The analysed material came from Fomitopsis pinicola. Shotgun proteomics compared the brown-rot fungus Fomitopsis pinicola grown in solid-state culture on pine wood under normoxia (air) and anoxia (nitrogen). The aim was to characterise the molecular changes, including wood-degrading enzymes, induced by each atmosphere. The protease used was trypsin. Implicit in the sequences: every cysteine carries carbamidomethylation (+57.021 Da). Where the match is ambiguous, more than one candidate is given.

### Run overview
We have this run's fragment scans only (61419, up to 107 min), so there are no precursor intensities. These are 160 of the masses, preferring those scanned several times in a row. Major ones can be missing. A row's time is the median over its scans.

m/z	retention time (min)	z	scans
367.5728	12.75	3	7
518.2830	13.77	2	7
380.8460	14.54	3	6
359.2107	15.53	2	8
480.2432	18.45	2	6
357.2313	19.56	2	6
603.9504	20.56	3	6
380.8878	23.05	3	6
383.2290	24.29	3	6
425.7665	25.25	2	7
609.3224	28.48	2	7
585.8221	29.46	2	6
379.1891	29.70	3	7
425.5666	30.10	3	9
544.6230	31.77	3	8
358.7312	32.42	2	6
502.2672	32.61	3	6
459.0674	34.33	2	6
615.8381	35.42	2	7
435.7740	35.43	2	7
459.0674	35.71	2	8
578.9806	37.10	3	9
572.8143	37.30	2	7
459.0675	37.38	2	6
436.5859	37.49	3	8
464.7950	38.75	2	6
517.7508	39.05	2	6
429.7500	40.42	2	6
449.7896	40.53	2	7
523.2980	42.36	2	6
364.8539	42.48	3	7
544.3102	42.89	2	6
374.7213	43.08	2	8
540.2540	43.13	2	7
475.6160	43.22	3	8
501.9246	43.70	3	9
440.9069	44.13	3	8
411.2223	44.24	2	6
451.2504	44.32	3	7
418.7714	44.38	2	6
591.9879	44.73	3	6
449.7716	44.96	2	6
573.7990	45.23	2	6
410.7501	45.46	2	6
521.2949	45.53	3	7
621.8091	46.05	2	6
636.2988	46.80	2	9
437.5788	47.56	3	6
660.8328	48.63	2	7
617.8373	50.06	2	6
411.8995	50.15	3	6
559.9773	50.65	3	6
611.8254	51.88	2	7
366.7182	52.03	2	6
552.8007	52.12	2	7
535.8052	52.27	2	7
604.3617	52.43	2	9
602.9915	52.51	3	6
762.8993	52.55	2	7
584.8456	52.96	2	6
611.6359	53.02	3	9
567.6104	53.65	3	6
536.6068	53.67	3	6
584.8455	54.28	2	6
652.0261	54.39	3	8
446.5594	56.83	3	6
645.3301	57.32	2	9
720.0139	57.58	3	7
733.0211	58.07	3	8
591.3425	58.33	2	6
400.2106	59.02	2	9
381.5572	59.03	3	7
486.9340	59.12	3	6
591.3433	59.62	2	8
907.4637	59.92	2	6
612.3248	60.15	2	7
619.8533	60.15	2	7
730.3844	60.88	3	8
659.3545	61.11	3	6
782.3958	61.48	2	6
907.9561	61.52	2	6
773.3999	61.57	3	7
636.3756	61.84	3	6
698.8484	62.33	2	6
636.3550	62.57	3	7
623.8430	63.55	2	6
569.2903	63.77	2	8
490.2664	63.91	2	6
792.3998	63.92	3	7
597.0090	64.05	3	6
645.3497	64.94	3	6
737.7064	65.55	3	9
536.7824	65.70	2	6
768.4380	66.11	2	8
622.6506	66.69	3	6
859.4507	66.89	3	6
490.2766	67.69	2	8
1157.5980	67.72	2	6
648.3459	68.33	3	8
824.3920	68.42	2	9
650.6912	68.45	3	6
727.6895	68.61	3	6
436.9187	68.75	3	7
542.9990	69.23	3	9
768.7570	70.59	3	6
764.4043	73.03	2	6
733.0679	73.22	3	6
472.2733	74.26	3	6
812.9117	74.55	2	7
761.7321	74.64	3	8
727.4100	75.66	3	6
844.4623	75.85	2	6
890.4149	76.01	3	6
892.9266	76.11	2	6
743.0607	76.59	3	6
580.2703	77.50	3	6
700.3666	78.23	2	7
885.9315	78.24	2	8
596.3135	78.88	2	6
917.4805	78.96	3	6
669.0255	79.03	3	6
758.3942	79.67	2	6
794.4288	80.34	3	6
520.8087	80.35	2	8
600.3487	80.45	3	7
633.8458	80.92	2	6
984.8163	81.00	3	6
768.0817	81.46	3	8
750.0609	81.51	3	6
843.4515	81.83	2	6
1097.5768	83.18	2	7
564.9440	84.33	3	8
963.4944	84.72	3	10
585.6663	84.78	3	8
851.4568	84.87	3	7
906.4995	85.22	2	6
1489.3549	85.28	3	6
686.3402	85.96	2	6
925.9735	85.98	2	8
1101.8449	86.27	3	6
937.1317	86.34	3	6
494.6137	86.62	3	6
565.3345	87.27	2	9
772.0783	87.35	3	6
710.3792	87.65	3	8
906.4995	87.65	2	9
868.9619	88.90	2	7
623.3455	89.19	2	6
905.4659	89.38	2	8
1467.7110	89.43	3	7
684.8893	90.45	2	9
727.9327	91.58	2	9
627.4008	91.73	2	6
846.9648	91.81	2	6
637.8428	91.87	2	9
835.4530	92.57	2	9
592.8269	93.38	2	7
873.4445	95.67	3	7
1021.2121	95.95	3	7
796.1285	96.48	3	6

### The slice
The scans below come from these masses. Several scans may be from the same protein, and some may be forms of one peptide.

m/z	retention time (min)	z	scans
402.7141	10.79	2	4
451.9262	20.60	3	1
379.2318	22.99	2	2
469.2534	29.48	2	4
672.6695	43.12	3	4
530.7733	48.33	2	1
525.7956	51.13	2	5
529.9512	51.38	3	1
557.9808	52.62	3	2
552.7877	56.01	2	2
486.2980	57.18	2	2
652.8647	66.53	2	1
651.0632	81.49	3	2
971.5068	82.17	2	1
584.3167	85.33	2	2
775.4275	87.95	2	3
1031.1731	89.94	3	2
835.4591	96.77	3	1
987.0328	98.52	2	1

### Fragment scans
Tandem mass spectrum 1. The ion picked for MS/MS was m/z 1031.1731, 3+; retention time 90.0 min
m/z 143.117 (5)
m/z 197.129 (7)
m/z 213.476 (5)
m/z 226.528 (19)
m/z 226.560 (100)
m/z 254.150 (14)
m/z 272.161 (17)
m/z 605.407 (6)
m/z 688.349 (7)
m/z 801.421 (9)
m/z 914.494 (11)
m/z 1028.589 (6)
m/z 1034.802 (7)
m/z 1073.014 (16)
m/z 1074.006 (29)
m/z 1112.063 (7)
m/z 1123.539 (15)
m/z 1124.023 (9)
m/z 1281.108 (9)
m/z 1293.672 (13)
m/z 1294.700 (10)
Ion assignments: 688.349 -> y6 | 801.421 -> y7 +L | 914.494 -> y8 +I | 1293.672 -> y11 +HEL | 1073.014 -> y18(2+) | 1123.539 -> y19(2+) +T | 272.161 -> b3 +GLT | 254.150 -> b3-H2O | 143.117 -> a2
Putative peptide: GLTLM(+15.99)GGTVTPEEFDSFHELILNQEAAR, probability 90%
Source protein: Cytochrome b5 heme-binding domain-containing protein (FOMPIDRAFT_1059777, S8FIT0, Fomitopsis schrenkii)

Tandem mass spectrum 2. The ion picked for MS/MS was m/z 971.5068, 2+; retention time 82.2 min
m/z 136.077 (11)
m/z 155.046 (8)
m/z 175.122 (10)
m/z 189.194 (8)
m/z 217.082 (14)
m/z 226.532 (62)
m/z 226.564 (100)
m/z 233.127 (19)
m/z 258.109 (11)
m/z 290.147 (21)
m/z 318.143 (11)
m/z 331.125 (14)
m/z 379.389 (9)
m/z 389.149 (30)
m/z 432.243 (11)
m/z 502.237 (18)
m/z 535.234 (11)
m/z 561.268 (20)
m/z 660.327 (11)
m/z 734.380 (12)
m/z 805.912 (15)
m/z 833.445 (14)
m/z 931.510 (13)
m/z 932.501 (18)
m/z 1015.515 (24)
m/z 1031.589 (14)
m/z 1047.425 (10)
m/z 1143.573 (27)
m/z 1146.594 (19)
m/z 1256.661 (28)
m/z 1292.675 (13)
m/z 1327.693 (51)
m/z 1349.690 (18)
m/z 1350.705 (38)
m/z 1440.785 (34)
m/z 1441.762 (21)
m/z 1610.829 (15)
Ion assignments: 175.122 -> y1 +R | 290.147 -> y2 +D | 561.268 -> y5 +GVD | 660.327 -> y6 +V | 1015.515 -> y9 +NQI | 1143.573 -> y10 +Q | 1256.661 -> y11 +L | 1327.693 -> y12 +A | 1440.785 -> y13 +L | 389.149 -> b3 +MEQ | 502.237 -> b4 +L
Putative peptide: MEQLLALQNQIVGVDDR, probability 99%
Source protein: Importin-95 (FOMPIDRAFT_1025098, S8F6Q1, Fomitopsis schrenkii)
Likely co-fragmented peptide: TDNPYGFDVVVEATGVEK (2+, m/z 970.47): 217.082 -> b2 | 331.125 -> b3 | 432.243 -> y4 | 931.510 -> y9 | 1292.675 -> y12 | 1349.690 -> y13

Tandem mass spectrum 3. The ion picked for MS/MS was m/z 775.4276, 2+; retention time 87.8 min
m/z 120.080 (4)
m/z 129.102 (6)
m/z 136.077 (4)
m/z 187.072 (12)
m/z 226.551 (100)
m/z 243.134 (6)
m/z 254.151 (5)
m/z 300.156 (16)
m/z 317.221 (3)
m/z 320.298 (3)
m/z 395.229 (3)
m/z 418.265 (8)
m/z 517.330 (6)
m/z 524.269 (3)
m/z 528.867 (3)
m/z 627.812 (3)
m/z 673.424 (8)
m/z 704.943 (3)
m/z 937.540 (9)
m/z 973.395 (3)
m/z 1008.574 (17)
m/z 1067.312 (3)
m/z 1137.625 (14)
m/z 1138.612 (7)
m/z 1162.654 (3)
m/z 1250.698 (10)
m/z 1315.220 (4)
Ion assignments: 317.221 -> y3 +GLK | 418.265 -> y4 +T | 517.330 -> y5 +V | 673.424 -> y7 +GV | 937.540 -> y9 +YT | 1008.574 -> y10 +A | 1137.625 -> y11 +E | 1250.698 -> y12 +L | 187.072 -> b2 +EG | 300.156 -> b3 +I | 129.102 -> y1-H2O | 395.229 -> b4-H2O | 524.269 -> b5-H2O | 243.134 -> int. LE | 136.077 -> Imm-Y
Putative peptide: EGILEAYTGVVTGLK, probability 99%
Source protein: Importin-95 (FOMPIDRAFT_1025098, S8F6Q1, Fomitopsis schrenkii)

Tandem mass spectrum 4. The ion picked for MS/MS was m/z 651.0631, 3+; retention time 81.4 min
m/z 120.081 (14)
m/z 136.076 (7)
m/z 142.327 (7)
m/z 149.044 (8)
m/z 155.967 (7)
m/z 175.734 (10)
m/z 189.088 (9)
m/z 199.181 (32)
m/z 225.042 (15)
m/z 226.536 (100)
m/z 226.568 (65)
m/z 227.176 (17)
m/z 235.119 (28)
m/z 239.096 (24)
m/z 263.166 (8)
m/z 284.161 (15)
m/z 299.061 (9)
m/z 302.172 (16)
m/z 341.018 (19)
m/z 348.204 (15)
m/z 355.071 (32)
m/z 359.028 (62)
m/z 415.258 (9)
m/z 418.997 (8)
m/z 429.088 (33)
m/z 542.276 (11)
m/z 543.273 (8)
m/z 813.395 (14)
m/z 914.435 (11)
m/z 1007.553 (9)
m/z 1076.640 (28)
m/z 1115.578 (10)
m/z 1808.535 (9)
Ion assignments: 1076.640 -> y9 | 189.088 -> b2 +ST | 302.172 -> b3 +L | 415.258 -> b4 +L | 284.161 -> b3-H2O
Putative peptide: STLLLPHIPHILELVQK, probability 90%
Source protein: Importin-95 (FOMPIDRAFT_1025098, S8F6Q1, Fomitopsis schrenkii)

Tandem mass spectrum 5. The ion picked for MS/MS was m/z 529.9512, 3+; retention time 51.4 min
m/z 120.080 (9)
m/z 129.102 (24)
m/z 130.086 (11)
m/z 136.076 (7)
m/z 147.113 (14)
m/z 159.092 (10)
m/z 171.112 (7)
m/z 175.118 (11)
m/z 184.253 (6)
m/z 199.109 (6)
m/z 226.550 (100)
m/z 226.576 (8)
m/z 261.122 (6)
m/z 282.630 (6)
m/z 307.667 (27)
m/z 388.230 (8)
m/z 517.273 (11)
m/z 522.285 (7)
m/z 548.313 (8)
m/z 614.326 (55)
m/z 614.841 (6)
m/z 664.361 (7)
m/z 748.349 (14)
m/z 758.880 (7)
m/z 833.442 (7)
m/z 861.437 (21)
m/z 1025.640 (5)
Ion assignments: 175.118 -> y1 +R | 388.230 -> y4 +AAA | 517.273 -> y5 +E | 614.326 -> y6 +P | 307.667 -> y6(2+) | 748.349 -> b6 | 861.437 -> b7 +I | 833.442 -> a7 | 120.080 -> Imm-F
Putative peptide: KFVDEEIIPEAAAR, probability 90%
Source protein: Cytochrome b5 heme-binding domain-containing protein (FOMPIDRAFT_1059777, S8FIT0, Fomitopsis schrenkii)

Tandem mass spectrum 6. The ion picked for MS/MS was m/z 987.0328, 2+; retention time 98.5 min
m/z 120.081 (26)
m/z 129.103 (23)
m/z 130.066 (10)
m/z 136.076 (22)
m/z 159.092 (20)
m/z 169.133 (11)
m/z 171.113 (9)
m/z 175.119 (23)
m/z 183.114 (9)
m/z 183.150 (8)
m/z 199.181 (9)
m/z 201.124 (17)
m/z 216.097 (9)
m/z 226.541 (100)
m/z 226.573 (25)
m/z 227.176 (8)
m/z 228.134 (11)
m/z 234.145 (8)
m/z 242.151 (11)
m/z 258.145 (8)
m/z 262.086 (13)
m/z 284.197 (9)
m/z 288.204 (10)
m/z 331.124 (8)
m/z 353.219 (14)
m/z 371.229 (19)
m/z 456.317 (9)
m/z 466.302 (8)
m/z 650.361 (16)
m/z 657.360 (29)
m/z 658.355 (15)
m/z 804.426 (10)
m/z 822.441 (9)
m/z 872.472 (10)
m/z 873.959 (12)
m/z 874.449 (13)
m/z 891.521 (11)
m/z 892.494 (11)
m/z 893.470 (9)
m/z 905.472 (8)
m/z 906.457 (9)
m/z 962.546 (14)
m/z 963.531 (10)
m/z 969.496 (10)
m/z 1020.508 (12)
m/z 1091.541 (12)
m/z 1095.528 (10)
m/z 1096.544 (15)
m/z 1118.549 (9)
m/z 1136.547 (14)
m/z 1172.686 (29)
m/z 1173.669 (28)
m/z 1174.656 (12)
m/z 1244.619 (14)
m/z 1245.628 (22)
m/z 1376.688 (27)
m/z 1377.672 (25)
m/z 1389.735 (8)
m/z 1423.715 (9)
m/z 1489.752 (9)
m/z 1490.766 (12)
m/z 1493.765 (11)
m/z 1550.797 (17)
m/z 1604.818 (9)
Ion assignments: 657.360 -> y6 | 804.426 -> y7 +F | 905.472 -> y8 +T | 1020.508 -> y9 +D | 1091.541 -> y10 +A | 1376.688 -> y13 +GDL | 1489.752 -> y14 +I | 201.124 -> b2 +LS | 371.229 -> b4 +LG | 129.103 -> y1-H2O | 183.114 -> b2-H2O | 353.219 -> b4-H2O | 466.302 -> b5-H2O | 258.145 -> int. SLG | 284.197 -> int. LGL | 120.081 -> Imm-F | 1490.766 -> y14 iso1
Putative peptide: LSLGLIGDLADTFPDGQIK, probability 99%
Source protein: Importin-95 (FOMPIDRAFT_1025098, S8F6Q1, Fomitopsis schrenkii)

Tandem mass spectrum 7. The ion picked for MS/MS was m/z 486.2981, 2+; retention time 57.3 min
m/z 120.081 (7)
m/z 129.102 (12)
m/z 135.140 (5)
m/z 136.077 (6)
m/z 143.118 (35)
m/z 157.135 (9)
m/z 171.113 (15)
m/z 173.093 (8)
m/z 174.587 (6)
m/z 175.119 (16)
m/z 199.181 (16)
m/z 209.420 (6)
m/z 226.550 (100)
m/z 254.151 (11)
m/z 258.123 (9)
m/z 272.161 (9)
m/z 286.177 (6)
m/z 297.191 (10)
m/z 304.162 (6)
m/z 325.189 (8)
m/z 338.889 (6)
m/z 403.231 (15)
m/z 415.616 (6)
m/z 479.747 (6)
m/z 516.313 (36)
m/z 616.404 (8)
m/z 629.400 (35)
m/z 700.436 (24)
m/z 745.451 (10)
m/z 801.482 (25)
Ion assignments: 175.119 -> y1 +R | 304.162 -> y2 +E | 403.231 -> y3 +V | 516.313 -> y4 +L | 629.400 -> y5 +I | 700.436 -> y6 +A | 801.482 -> y7 +T | 171.113 -> b2 +GL | 272.161 -> b3 +T | 254.151 -> b3-H2O | 325.189 -> b4-H2O | 143.118 -> a2 | 173.093 -> int. TA | 286.177 -> int. LTA
Putative peptide: GLTAILVER, probability 99%
Source protein: Cytochrome b5 heme-binding domain-containing protein (FOMPIDRAFT_1059777, S8FIT0, Fomitopsis schrenkii)

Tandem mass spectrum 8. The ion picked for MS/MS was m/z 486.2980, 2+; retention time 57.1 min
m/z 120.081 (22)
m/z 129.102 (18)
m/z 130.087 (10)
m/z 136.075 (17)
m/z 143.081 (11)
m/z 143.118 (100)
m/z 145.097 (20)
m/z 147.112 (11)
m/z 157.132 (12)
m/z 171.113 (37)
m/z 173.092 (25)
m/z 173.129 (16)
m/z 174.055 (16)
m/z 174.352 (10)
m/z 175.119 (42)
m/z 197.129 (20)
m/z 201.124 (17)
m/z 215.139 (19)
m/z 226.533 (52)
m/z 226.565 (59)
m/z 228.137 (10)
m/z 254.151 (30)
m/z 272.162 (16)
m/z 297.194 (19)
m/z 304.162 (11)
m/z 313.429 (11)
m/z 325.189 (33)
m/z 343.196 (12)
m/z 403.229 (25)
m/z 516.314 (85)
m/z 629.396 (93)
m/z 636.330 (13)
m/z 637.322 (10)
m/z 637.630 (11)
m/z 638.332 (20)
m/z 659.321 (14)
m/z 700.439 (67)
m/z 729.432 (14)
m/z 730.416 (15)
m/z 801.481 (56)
Same precursor as scan 7 and at about the same time. Recurring here: scan 7's b3, y1, y2, y3, y4, y5, y6 and y7.
Ion assignments: 175.119 -> y1 +R | 304.162 -> y2 +E | 403.229 -> y3 +V | 516.314 -> y4 +L | 629.396 -> y5 +I | 700.439 -> y6 +A | 801.481 -> y7 +T | 171.113 -> b2 +GL | 272.162 -> b3 +T | 343.196 -> b4 +A | 254.151 -> b3-H2O | 325.189 -> b4-H2O | 143.118 -> a2 | 145.097 -> int. TA-CO | 173.092 -> int. TA | 197.129 -> int. LT-H2O | 215.139 -> int. LT
Putative peptide: GLTAILVER, probability 99%
Source protein: Cytochrome b5 heme-binding domain-containing protein (FOMPIDRAFT_1059777, S8FIT0, Fomitopsis schrenkii)

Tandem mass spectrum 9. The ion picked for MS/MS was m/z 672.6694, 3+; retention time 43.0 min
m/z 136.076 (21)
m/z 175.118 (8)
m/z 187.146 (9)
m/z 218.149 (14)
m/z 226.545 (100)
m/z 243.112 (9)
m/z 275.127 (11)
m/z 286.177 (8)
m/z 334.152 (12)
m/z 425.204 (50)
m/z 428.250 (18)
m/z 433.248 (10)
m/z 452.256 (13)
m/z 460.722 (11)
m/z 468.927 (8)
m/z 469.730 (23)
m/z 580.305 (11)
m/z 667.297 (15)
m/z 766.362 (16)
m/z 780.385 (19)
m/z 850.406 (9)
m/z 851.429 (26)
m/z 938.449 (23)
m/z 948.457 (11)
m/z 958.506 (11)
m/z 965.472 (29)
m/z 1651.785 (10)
Ion assignments: 218.149 -> y2 +AK | 452.256 -> y4 +AY | 580.305 -> y5 +Q | 780.385 -> y7 +AE | 851.429 -> y8 +A | 965.472 -> y9 +N | 275.127 -> b2 +HH | 667.297 -> b5 +QTY | 334.152 -> b5(2+) | 766.362 -> b6 +V | 938.449 -> b8 +TA | 469.730 -> b8(2+) | 948.457 -> y9-NH3 | 425.204 -> b7-H2O(2+) | 460.722 -> b8-H2O(2+) | 286.177 -> int. TAL | 136.076 -> Imm-Y
Putative peptide: HHQTYVTALNAAEQAYAK, probability 99%
Source protein: Superoxide dismutase (FOMPIDRAFT_1025222, S8F5D8, Fomitopsis schrenkii)

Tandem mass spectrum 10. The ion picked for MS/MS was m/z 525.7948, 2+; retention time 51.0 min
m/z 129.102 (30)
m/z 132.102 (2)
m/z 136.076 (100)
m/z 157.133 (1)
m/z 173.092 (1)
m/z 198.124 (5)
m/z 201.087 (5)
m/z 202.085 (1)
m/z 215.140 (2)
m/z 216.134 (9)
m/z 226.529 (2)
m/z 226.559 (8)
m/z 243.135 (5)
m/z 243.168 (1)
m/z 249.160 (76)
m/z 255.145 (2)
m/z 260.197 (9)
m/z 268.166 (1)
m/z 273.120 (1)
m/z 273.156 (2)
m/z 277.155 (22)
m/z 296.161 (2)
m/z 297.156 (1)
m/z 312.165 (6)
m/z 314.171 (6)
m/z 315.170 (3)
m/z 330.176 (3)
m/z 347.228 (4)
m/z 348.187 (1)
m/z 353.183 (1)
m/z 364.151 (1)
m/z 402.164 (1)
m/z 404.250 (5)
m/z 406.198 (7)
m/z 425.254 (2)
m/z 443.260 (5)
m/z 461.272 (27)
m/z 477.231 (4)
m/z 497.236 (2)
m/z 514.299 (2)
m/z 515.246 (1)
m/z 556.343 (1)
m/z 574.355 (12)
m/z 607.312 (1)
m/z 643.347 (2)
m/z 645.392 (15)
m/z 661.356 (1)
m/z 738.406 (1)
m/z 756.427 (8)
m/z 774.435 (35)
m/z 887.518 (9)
Ion assignments: 132.102 -> y1 +L | 260.197 -> y2 +K | 347.228 -> y3 +S | 404.250 -> y4 +G | 461.272 -> y5 +G | 574.355 -> y6 +I | 645.392 -> y7 +A | 774.435 -> y8 +E | 887.518 -> y9 +L | 277.155 -> b2 +YL | 406.198 -> b3 +E | 477.231 -> b4 +A | 243.168 -> y2-NH3 | 443.260 -> y5-H2O | 556.343 -> y6-H2O | 756.427 -> y8-H2O | 249.160 -> a2 | 173.092 -> int. EA-CO | 198.124 -> int. SK-H2O | 201.087 -> int. EA | 215.140 -> int. LE-CO | 216.134 -> int. SK | 243.135 -> int. LE | 255.145 -> int. GSK-H2O | 273.156 -> int. GSK | 296.161 -> int. LEA-H2O | 314.171 -> int. LEA | 330.176 -> int. GGSK | 136.076 -> Imm-Y
Putative peptide: YLEAIGGSKL, probability 99%
Source protein: Superoxide dismutase (FOMPIDRAFT_1025222, S8F5D8, Fomitopsis schrenkii)

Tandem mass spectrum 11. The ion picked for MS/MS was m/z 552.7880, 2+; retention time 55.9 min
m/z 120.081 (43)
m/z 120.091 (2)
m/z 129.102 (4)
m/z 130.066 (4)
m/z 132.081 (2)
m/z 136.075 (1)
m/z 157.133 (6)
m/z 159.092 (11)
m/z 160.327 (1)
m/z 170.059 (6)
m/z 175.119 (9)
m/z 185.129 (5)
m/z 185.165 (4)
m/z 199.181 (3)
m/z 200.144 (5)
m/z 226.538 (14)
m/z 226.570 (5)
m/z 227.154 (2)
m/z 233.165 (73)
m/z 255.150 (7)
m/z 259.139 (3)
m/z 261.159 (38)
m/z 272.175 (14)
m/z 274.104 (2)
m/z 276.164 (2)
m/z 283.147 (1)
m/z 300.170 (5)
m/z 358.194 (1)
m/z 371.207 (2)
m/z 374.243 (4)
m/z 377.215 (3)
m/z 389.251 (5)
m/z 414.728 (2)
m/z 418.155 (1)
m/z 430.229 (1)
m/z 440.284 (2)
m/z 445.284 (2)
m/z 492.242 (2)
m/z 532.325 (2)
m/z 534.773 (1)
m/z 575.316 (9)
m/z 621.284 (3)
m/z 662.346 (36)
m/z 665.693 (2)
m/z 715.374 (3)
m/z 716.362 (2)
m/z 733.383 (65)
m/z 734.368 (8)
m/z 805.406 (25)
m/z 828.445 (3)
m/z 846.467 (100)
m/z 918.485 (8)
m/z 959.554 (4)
Ion assignments: 175.119 -> y1 +R | 276.164 -> y2 +T | 377.215 -> y3 +T | 492.242 -> y4 +D | 621.284 -> y5 +E | 734.368 -> y6 +L | 805.406 -> y7 +A | 918.485 -> y8 +L | 300.170 -> b2 +WL | 371.207 -> b3 +A | 259.139 -> y2-NH3 | 716.362 -> y6-H2O | 272.175 -> a2 | 159.092 -> Imm-W
Putative peptide: WLALEDTTR, probability 99%
Source protein: Importin-95 (FOMPIDRAFT_1025098, S8F6Q1, Fomitopsis schrenkii)

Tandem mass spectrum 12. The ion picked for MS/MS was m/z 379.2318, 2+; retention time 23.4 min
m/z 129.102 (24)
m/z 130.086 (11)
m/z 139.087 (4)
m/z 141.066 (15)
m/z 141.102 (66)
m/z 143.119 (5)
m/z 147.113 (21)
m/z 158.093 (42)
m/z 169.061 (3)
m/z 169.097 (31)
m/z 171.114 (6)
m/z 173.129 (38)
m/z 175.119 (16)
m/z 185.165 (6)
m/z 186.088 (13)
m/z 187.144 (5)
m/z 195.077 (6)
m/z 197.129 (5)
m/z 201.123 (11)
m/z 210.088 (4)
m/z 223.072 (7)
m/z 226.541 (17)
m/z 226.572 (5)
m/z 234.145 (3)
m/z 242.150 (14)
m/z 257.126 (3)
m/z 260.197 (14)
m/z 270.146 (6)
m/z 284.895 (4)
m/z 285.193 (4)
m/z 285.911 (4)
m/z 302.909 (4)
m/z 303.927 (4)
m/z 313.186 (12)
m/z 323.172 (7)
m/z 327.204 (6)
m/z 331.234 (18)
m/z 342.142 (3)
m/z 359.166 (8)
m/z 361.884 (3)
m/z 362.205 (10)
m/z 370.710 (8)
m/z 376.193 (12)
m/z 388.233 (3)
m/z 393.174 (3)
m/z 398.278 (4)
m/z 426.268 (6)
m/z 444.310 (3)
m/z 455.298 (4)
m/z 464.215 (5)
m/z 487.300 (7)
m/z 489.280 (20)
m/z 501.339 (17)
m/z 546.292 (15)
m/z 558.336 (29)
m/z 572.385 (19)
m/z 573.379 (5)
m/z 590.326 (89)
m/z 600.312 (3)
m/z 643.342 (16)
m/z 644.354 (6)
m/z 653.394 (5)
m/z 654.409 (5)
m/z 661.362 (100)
Ion assignments: 147.113 -> y1 +K | 260.197 -> y2 +L | 331.234 -> y3 +A | 501.339 -> y5 +GL | 186.088 -> b2 +NA | 257.126 -> b3 +A | 129.102 -> y1-H2O | 130.086 -> y1-NH3 | 169.061 -> b2-NH3 | 158.093 -> a2
Putative peptide: NAAGLALK, probability 99%
Source protein: Importin-95 (FOMPIDRAFT_1025098, S8F6Q1, Fomitopsis schrenkii)

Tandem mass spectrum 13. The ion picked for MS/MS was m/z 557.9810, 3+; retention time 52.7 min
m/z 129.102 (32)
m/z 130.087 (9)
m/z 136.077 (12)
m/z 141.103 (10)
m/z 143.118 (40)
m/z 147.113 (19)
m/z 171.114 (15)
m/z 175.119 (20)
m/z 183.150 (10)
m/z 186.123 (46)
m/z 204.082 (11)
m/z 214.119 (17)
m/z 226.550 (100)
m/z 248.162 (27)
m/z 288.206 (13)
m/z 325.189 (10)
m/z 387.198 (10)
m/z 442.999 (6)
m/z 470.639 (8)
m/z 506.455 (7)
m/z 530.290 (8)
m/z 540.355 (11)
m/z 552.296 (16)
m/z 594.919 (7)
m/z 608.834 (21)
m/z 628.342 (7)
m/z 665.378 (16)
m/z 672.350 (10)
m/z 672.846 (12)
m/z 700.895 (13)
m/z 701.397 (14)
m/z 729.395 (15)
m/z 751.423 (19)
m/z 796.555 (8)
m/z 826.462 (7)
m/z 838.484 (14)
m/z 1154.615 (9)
Ion assignments: 147.113 -> y1 +K | 248.162 -> y2 +T | 552.296 -> y10(2+) | 608.834 -> y11(2+) +L | 665.378 -> y12(2+) +I | 700.895 -> y13(2+) +A | 751.423 -> y14(2+) +T | 171.114 -> b2 +GL | 129.102 -> y1-H2O | 130.087 -> y1-NH3 | 325.189 -> b4-H2O | 143.118 -> a2 | 701.397 -> y13(2+) iso1
Putative peptide: GLTAILVERGEGVETK, probability 90%
Source protein: Cytochrome b5 heme-binding domain-containing protein (FOMPIDRAFT_1059777, S8FIT0, Fomitopsis schrenkii)

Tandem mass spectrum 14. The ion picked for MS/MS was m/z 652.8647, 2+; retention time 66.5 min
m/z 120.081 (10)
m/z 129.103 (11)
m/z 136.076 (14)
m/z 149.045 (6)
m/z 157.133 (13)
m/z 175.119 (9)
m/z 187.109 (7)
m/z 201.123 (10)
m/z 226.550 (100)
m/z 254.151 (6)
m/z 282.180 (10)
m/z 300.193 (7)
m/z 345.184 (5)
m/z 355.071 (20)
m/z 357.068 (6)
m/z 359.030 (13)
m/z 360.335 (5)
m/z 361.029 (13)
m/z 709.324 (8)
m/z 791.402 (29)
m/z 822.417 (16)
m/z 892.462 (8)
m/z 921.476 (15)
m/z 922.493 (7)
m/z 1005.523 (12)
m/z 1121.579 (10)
Ion assignments: 175.119 -> y1 +R | 791.402 -> y7 | 892.462 -> y8 +T | 1005.523 -> y9 +L | 187.109 -> b2 +VS | 300.193 -> b3 +I | 282.180 -> b3-H2O | 120.081 -> Imm-F
Putative peptide: VSILTPAFEATR, probability 90%
Source protein: Peptidase M24 domain-containing protein (FOMPIDRAFT_148146, S8EPN2, Fomitopsis schrenkii)

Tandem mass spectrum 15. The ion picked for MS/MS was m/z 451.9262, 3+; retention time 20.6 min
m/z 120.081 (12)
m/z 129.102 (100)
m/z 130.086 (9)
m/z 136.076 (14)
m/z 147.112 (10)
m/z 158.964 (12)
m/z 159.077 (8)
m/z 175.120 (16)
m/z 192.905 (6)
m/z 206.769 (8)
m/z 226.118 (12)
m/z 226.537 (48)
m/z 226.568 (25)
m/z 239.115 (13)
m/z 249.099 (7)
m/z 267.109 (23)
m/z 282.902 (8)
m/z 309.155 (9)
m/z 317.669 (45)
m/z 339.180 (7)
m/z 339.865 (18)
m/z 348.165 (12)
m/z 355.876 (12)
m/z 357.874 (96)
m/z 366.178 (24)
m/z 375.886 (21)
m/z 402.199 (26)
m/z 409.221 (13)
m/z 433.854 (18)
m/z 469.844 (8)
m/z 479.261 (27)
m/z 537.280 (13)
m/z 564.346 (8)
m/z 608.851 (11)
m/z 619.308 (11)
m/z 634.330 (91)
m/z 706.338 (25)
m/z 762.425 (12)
Ion assignments: 175.120 -> y1 +R | 409.221 -> y3 +YA | 537.280 -> y4 +Q | 634.330 -> y5 +P | 317.669 -> y5(2+) | 762.425 -> y6 +K | 608.851 -> y10(2+) | 267.109 -> b2 +HE | 366.178 -> b3 +V | 479.261 -> b4 +L | 309.155 -> y5-NH3(2+) | 249.099 -> b2-H2O | 348.165 -> b3-H2O | 239.115 -> a2 | 136.076 -> Imm-Y
Putative peptide: HEVLLKPQYAR, probability 99%
Source protein: Cytochrome b5 heme-binding domain-containing protein (FOMPIDRAFT_1059777, S8FIT0, Fomitopsis schrenkii)

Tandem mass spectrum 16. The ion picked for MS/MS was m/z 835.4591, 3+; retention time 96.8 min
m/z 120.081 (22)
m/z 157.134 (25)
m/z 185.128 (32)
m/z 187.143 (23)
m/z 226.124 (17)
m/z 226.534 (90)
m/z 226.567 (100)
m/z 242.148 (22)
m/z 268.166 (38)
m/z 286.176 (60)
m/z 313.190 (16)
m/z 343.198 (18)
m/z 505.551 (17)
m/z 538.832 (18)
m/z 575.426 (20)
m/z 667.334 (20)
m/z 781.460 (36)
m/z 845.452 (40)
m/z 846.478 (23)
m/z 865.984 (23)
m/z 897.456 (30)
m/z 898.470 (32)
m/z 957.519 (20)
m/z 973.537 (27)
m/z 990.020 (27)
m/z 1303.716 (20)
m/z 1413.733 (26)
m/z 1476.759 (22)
Ion assignments: 845.452 -> y7 | 973.537 -> y8 +K | 1476.759 -> y12 | 897.456 -> y15(2+) +GFI | 185.128 -> b2 +IA | 286.176 -> b3 +T | 781.460 -> y7-CH4SO | 268.166 -> b3-H2O | 157.134 -> a2 | 242.148 -> int. AIG | 343.198 -> int. TLQ | 120.081 -> Imm-F
Putative peptide: IATLQAIGFICETIKPEILAM(+15.99)R, probability 90%
Source protein: Importin-95 (FOMPIDRAFT_1025098, S8F6Q1, Fomitopsis schrenkii)

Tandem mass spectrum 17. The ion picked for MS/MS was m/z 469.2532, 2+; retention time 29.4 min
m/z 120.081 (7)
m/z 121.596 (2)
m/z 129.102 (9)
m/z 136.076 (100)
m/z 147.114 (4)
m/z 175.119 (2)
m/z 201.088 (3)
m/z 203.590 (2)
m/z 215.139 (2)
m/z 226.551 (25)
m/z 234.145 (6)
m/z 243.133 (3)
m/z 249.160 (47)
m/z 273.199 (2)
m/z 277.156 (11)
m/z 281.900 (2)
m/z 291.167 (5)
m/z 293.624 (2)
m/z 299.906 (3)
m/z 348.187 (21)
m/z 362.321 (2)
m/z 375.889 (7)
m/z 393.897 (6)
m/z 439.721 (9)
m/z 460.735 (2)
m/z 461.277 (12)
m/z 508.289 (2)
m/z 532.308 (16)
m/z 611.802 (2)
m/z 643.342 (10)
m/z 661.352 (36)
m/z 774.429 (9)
Compared with scan 10, this peptide measures about 113.08 Da lighter. Shared peaks include that scan's b2. Moved by the same mass: that scan's y2 to 147.114 (y1 here), y3 to 234.145 (y2 here), y4 to 291.167 (y3 here), y5 to 348.187 (y4 here), y6 to 461.277 (y5 here).
Ion assignments: 147.114 -> y1 +K | 234.145 -> y2 +S | 291.167 -> y3 +G | 348.187 -> y4 +G | 461.277 -> y5 +I | 532.308 -> y6 +A | 661.352 -> y7 +E | 774.429 -> y8 +L | 277.156 -> b2 +YL | 129.102 -> y1-H2O | 643.342 -> y7-H2O | 249.160 -> a2 | 460.735 -> parent-NH3(2+) | 201.088 -> int. EA | 215.139 -> int. LE-CO | 243.133 -> int. LE | 136.076 -> Imm-Y
Putative peptide: YLEAIGGSK, probability 99%
Source protein: Superoxide dismutase (FOMPIDRAFT_1025222, S8F5D8, Fomitopsis schrenkii)

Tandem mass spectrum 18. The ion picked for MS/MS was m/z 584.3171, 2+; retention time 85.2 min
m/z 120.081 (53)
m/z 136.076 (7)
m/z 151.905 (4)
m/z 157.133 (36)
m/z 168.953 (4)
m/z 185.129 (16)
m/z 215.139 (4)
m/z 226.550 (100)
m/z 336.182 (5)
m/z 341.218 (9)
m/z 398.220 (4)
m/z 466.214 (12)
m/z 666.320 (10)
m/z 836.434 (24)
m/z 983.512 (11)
Ion assignments: 466.214 -> y4 | 666.320 -> y6 +TV | 836.434 -> y8 +GL | 983.512 -> y9 +F | 185.129 -> b2 +AL | 157.133 -> a2 | 215.139 -> int. LT | 120.081 -> Imm-F
Putative peptide: ALFGLTVMGMK, probability 90%
Source protein: Importin-95 (FOMPIDRAFT_1025098, S8F6Q1, Fomitopsis schrenkii)

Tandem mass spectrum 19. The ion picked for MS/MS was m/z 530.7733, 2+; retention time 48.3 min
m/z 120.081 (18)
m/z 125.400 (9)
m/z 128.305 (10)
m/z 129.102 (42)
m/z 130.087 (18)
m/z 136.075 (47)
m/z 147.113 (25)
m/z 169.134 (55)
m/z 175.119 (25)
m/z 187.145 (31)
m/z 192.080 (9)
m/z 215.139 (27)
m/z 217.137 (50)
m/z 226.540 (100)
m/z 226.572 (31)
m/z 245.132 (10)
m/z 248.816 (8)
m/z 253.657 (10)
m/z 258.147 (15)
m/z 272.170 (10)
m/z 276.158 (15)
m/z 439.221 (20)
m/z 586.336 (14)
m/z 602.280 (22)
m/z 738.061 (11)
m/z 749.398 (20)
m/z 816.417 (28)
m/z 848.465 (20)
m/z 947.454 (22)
Ion assignments: 147.113 -> y1 +K | 276.158 -> y2 +E | 439.221 -> y3 +Y | 602.280 -> y4 +Y | 816.417 -> y6 +TL | 947.454 -> y7 +M | 245.132 -> b2 +IM | 129.102 -> y1-H2O | 130.087 -> y1-NH3 | 258.147 -> y2-H2O | 217.137 -> a2 | 136.075 -> Imm-Y
Putative peptide: IMTLYYEK, probability 99%
Source protein: Importin-95 (FOMPIDRAFT_1025098, S8F6Q1, Fomitopsis schrenkii)

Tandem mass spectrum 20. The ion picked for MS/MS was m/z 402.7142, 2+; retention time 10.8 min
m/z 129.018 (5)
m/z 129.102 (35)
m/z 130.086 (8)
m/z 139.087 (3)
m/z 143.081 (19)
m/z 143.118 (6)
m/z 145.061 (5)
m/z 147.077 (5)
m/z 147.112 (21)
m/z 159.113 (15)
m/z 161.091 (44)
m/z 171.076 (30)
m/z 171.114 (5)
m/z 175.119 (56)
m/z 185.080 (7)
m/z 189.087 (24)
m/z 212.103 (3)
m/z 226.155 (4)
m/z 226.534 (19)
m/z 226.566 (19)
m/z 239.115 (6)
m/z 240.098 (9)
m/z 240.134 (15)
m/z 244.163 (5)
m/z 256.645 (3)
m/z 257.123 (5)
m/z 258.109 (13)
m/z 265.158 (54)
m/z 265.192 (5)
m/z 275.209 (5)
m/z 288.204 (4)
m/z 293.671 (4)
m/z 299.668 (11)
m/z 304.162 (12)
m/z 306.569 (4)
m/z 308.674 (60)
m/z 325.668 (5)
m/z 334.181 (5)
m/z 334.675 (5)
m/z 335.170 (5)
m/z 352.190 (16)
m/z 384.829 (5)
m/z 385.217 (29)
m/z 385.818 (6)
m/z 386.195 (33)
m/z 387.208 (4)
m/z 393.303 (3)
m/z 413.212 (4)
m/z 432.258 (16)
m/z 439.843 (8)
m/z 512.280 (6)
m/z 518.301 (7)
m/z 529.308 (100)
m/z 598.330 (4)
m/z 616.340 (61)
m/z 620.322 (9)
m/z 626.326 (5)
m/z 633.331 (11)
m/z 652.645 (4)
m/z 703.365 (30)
Ion assignments: 175.119 -> y1 +R | 304.162 -> y2 +E | 432.258 -> y3 +K | 529.308 -> y4 +P | 265.158 -> y4(2+) | 616.340 -> y5 +S | 308.674 -> y5(2+) | 352.190 -> y6(2+) +S | 189.087 -> b2 +TS | 512.280 -> y4-NH3 | 256.645 -> y4-NH3(2+) | 598.330 -> y5-H2O | 299.668 -> y5-H2O(2+) | 171.076 -> b2-H2O | 258.109 -> b3-H2O | 161.091 -> a2 | 226.155 -> int. PK
Putative peptide: TSSPKER, probability 99%
Source protein: Superoxide dismutase (FOMPIDRAFT_1025222, S8F5D8, Fomitopsis schrenkii)

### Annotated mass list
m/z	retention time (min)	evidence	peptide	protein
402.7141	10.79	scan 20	TSSPKER	Superoxide dismutase (S8F5D8)
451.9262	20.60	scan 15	HEVLLKPQYAR	Cytochrome b5 heme-binding domain-containing protein (S8FIT0)
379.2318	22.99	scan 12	NAAGLALK	Importin-95 (S8F6Q1)
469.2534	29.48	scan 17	YLEAIGGSK	Superoxide dismutase (S8F5D8)
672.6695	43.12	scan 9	HHQTYVTALNAAEQAYAK	Superoxide dismutase (S8F5D8)
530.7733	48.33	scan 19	IMTLYYEK	Importin-95 (S8F6Q1)
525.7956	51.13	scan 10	YLEAIGGSKL	Superoxide dismutase (S8F5D8)
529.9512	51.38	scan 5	KFVDEEIIPEAAAR	Cytochrome b5 heme-binding domain-containing protein (S8FIT0)
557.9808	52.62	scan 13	GLTAILVERGEGVETK	Cytochrome b5 heme-binding domain-containing protein (S8FIT0)
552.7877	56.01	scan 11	WLALEDTTR	Importin-95 (S8F6Q1)
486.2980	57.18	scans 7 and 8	GLTAILVER	Cytochrome b5 heme-binding domain-containing protein (S8FIT0)
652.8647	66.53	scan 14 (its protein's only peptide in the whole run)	VSILTPAFEATR	Peptidase M24 domain-containing protein (S8EPN2) (rests on one peptide)
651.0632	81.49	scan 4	STLLLPHIPHILELVQK	Importin-95 (S8F6Q1)
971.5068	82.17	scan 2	MEQLLALQNQIVGVDDR	Importin-95 (S8F6Q1)
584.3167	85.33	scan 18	ALFGLTVMGMK	Importin-95 (S8F6Q1)
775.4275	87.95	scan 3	EGILEAYTGVVTGLK	Importin-95 (S8F6Q1)
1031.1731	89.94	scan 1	GLTLM(+15.99)GGTVTPEEFDSFHELILNQEAAR	Cytochrome b5 heme-binding domain-containing protein (S8FIT0)
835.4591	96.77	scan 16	IATLQAIGFICETIKPEILAM(+15.99)R	Importin-95 (S8F6Q1)
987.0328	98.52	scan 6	LSLGLIGDLADTFPDGQIK	Importin-95 (S8F6Q1)

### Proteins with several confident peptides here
- Scans 1, 5, 7, 8, 13 and 15: 5 peptides of Cytochrome b5 heme-binding domain-containing protein (FOMPIDRAFT_1059777, S8FIT0, Fomitopsis schrenkii). These scans cover residues 68-78, 132-145, 178-205 and 305-320 of its 519 residues.
- Scans 2, 3, 4, 6, 11, 12, 16, 18 and 19: 9 peptides of Importin-95 (FOMPIDRAFT_1025098, S8F6Q1, Fomitopsis schrenkii). These scans cover residues 55-62, 80-88, 148-169, 244-251, 259-269, 553-569, 757-771, 776-792 and 806-824 of its 862 residues.
- Scans 9, 10, 17 and 20: 4 peptides of Superoxide dismutase (FOMPIDRAFT_1025222, S8F5D8, Fomitopsis schrenkii). These scans cover residues 33-57 and 197-206 of its 206 residues.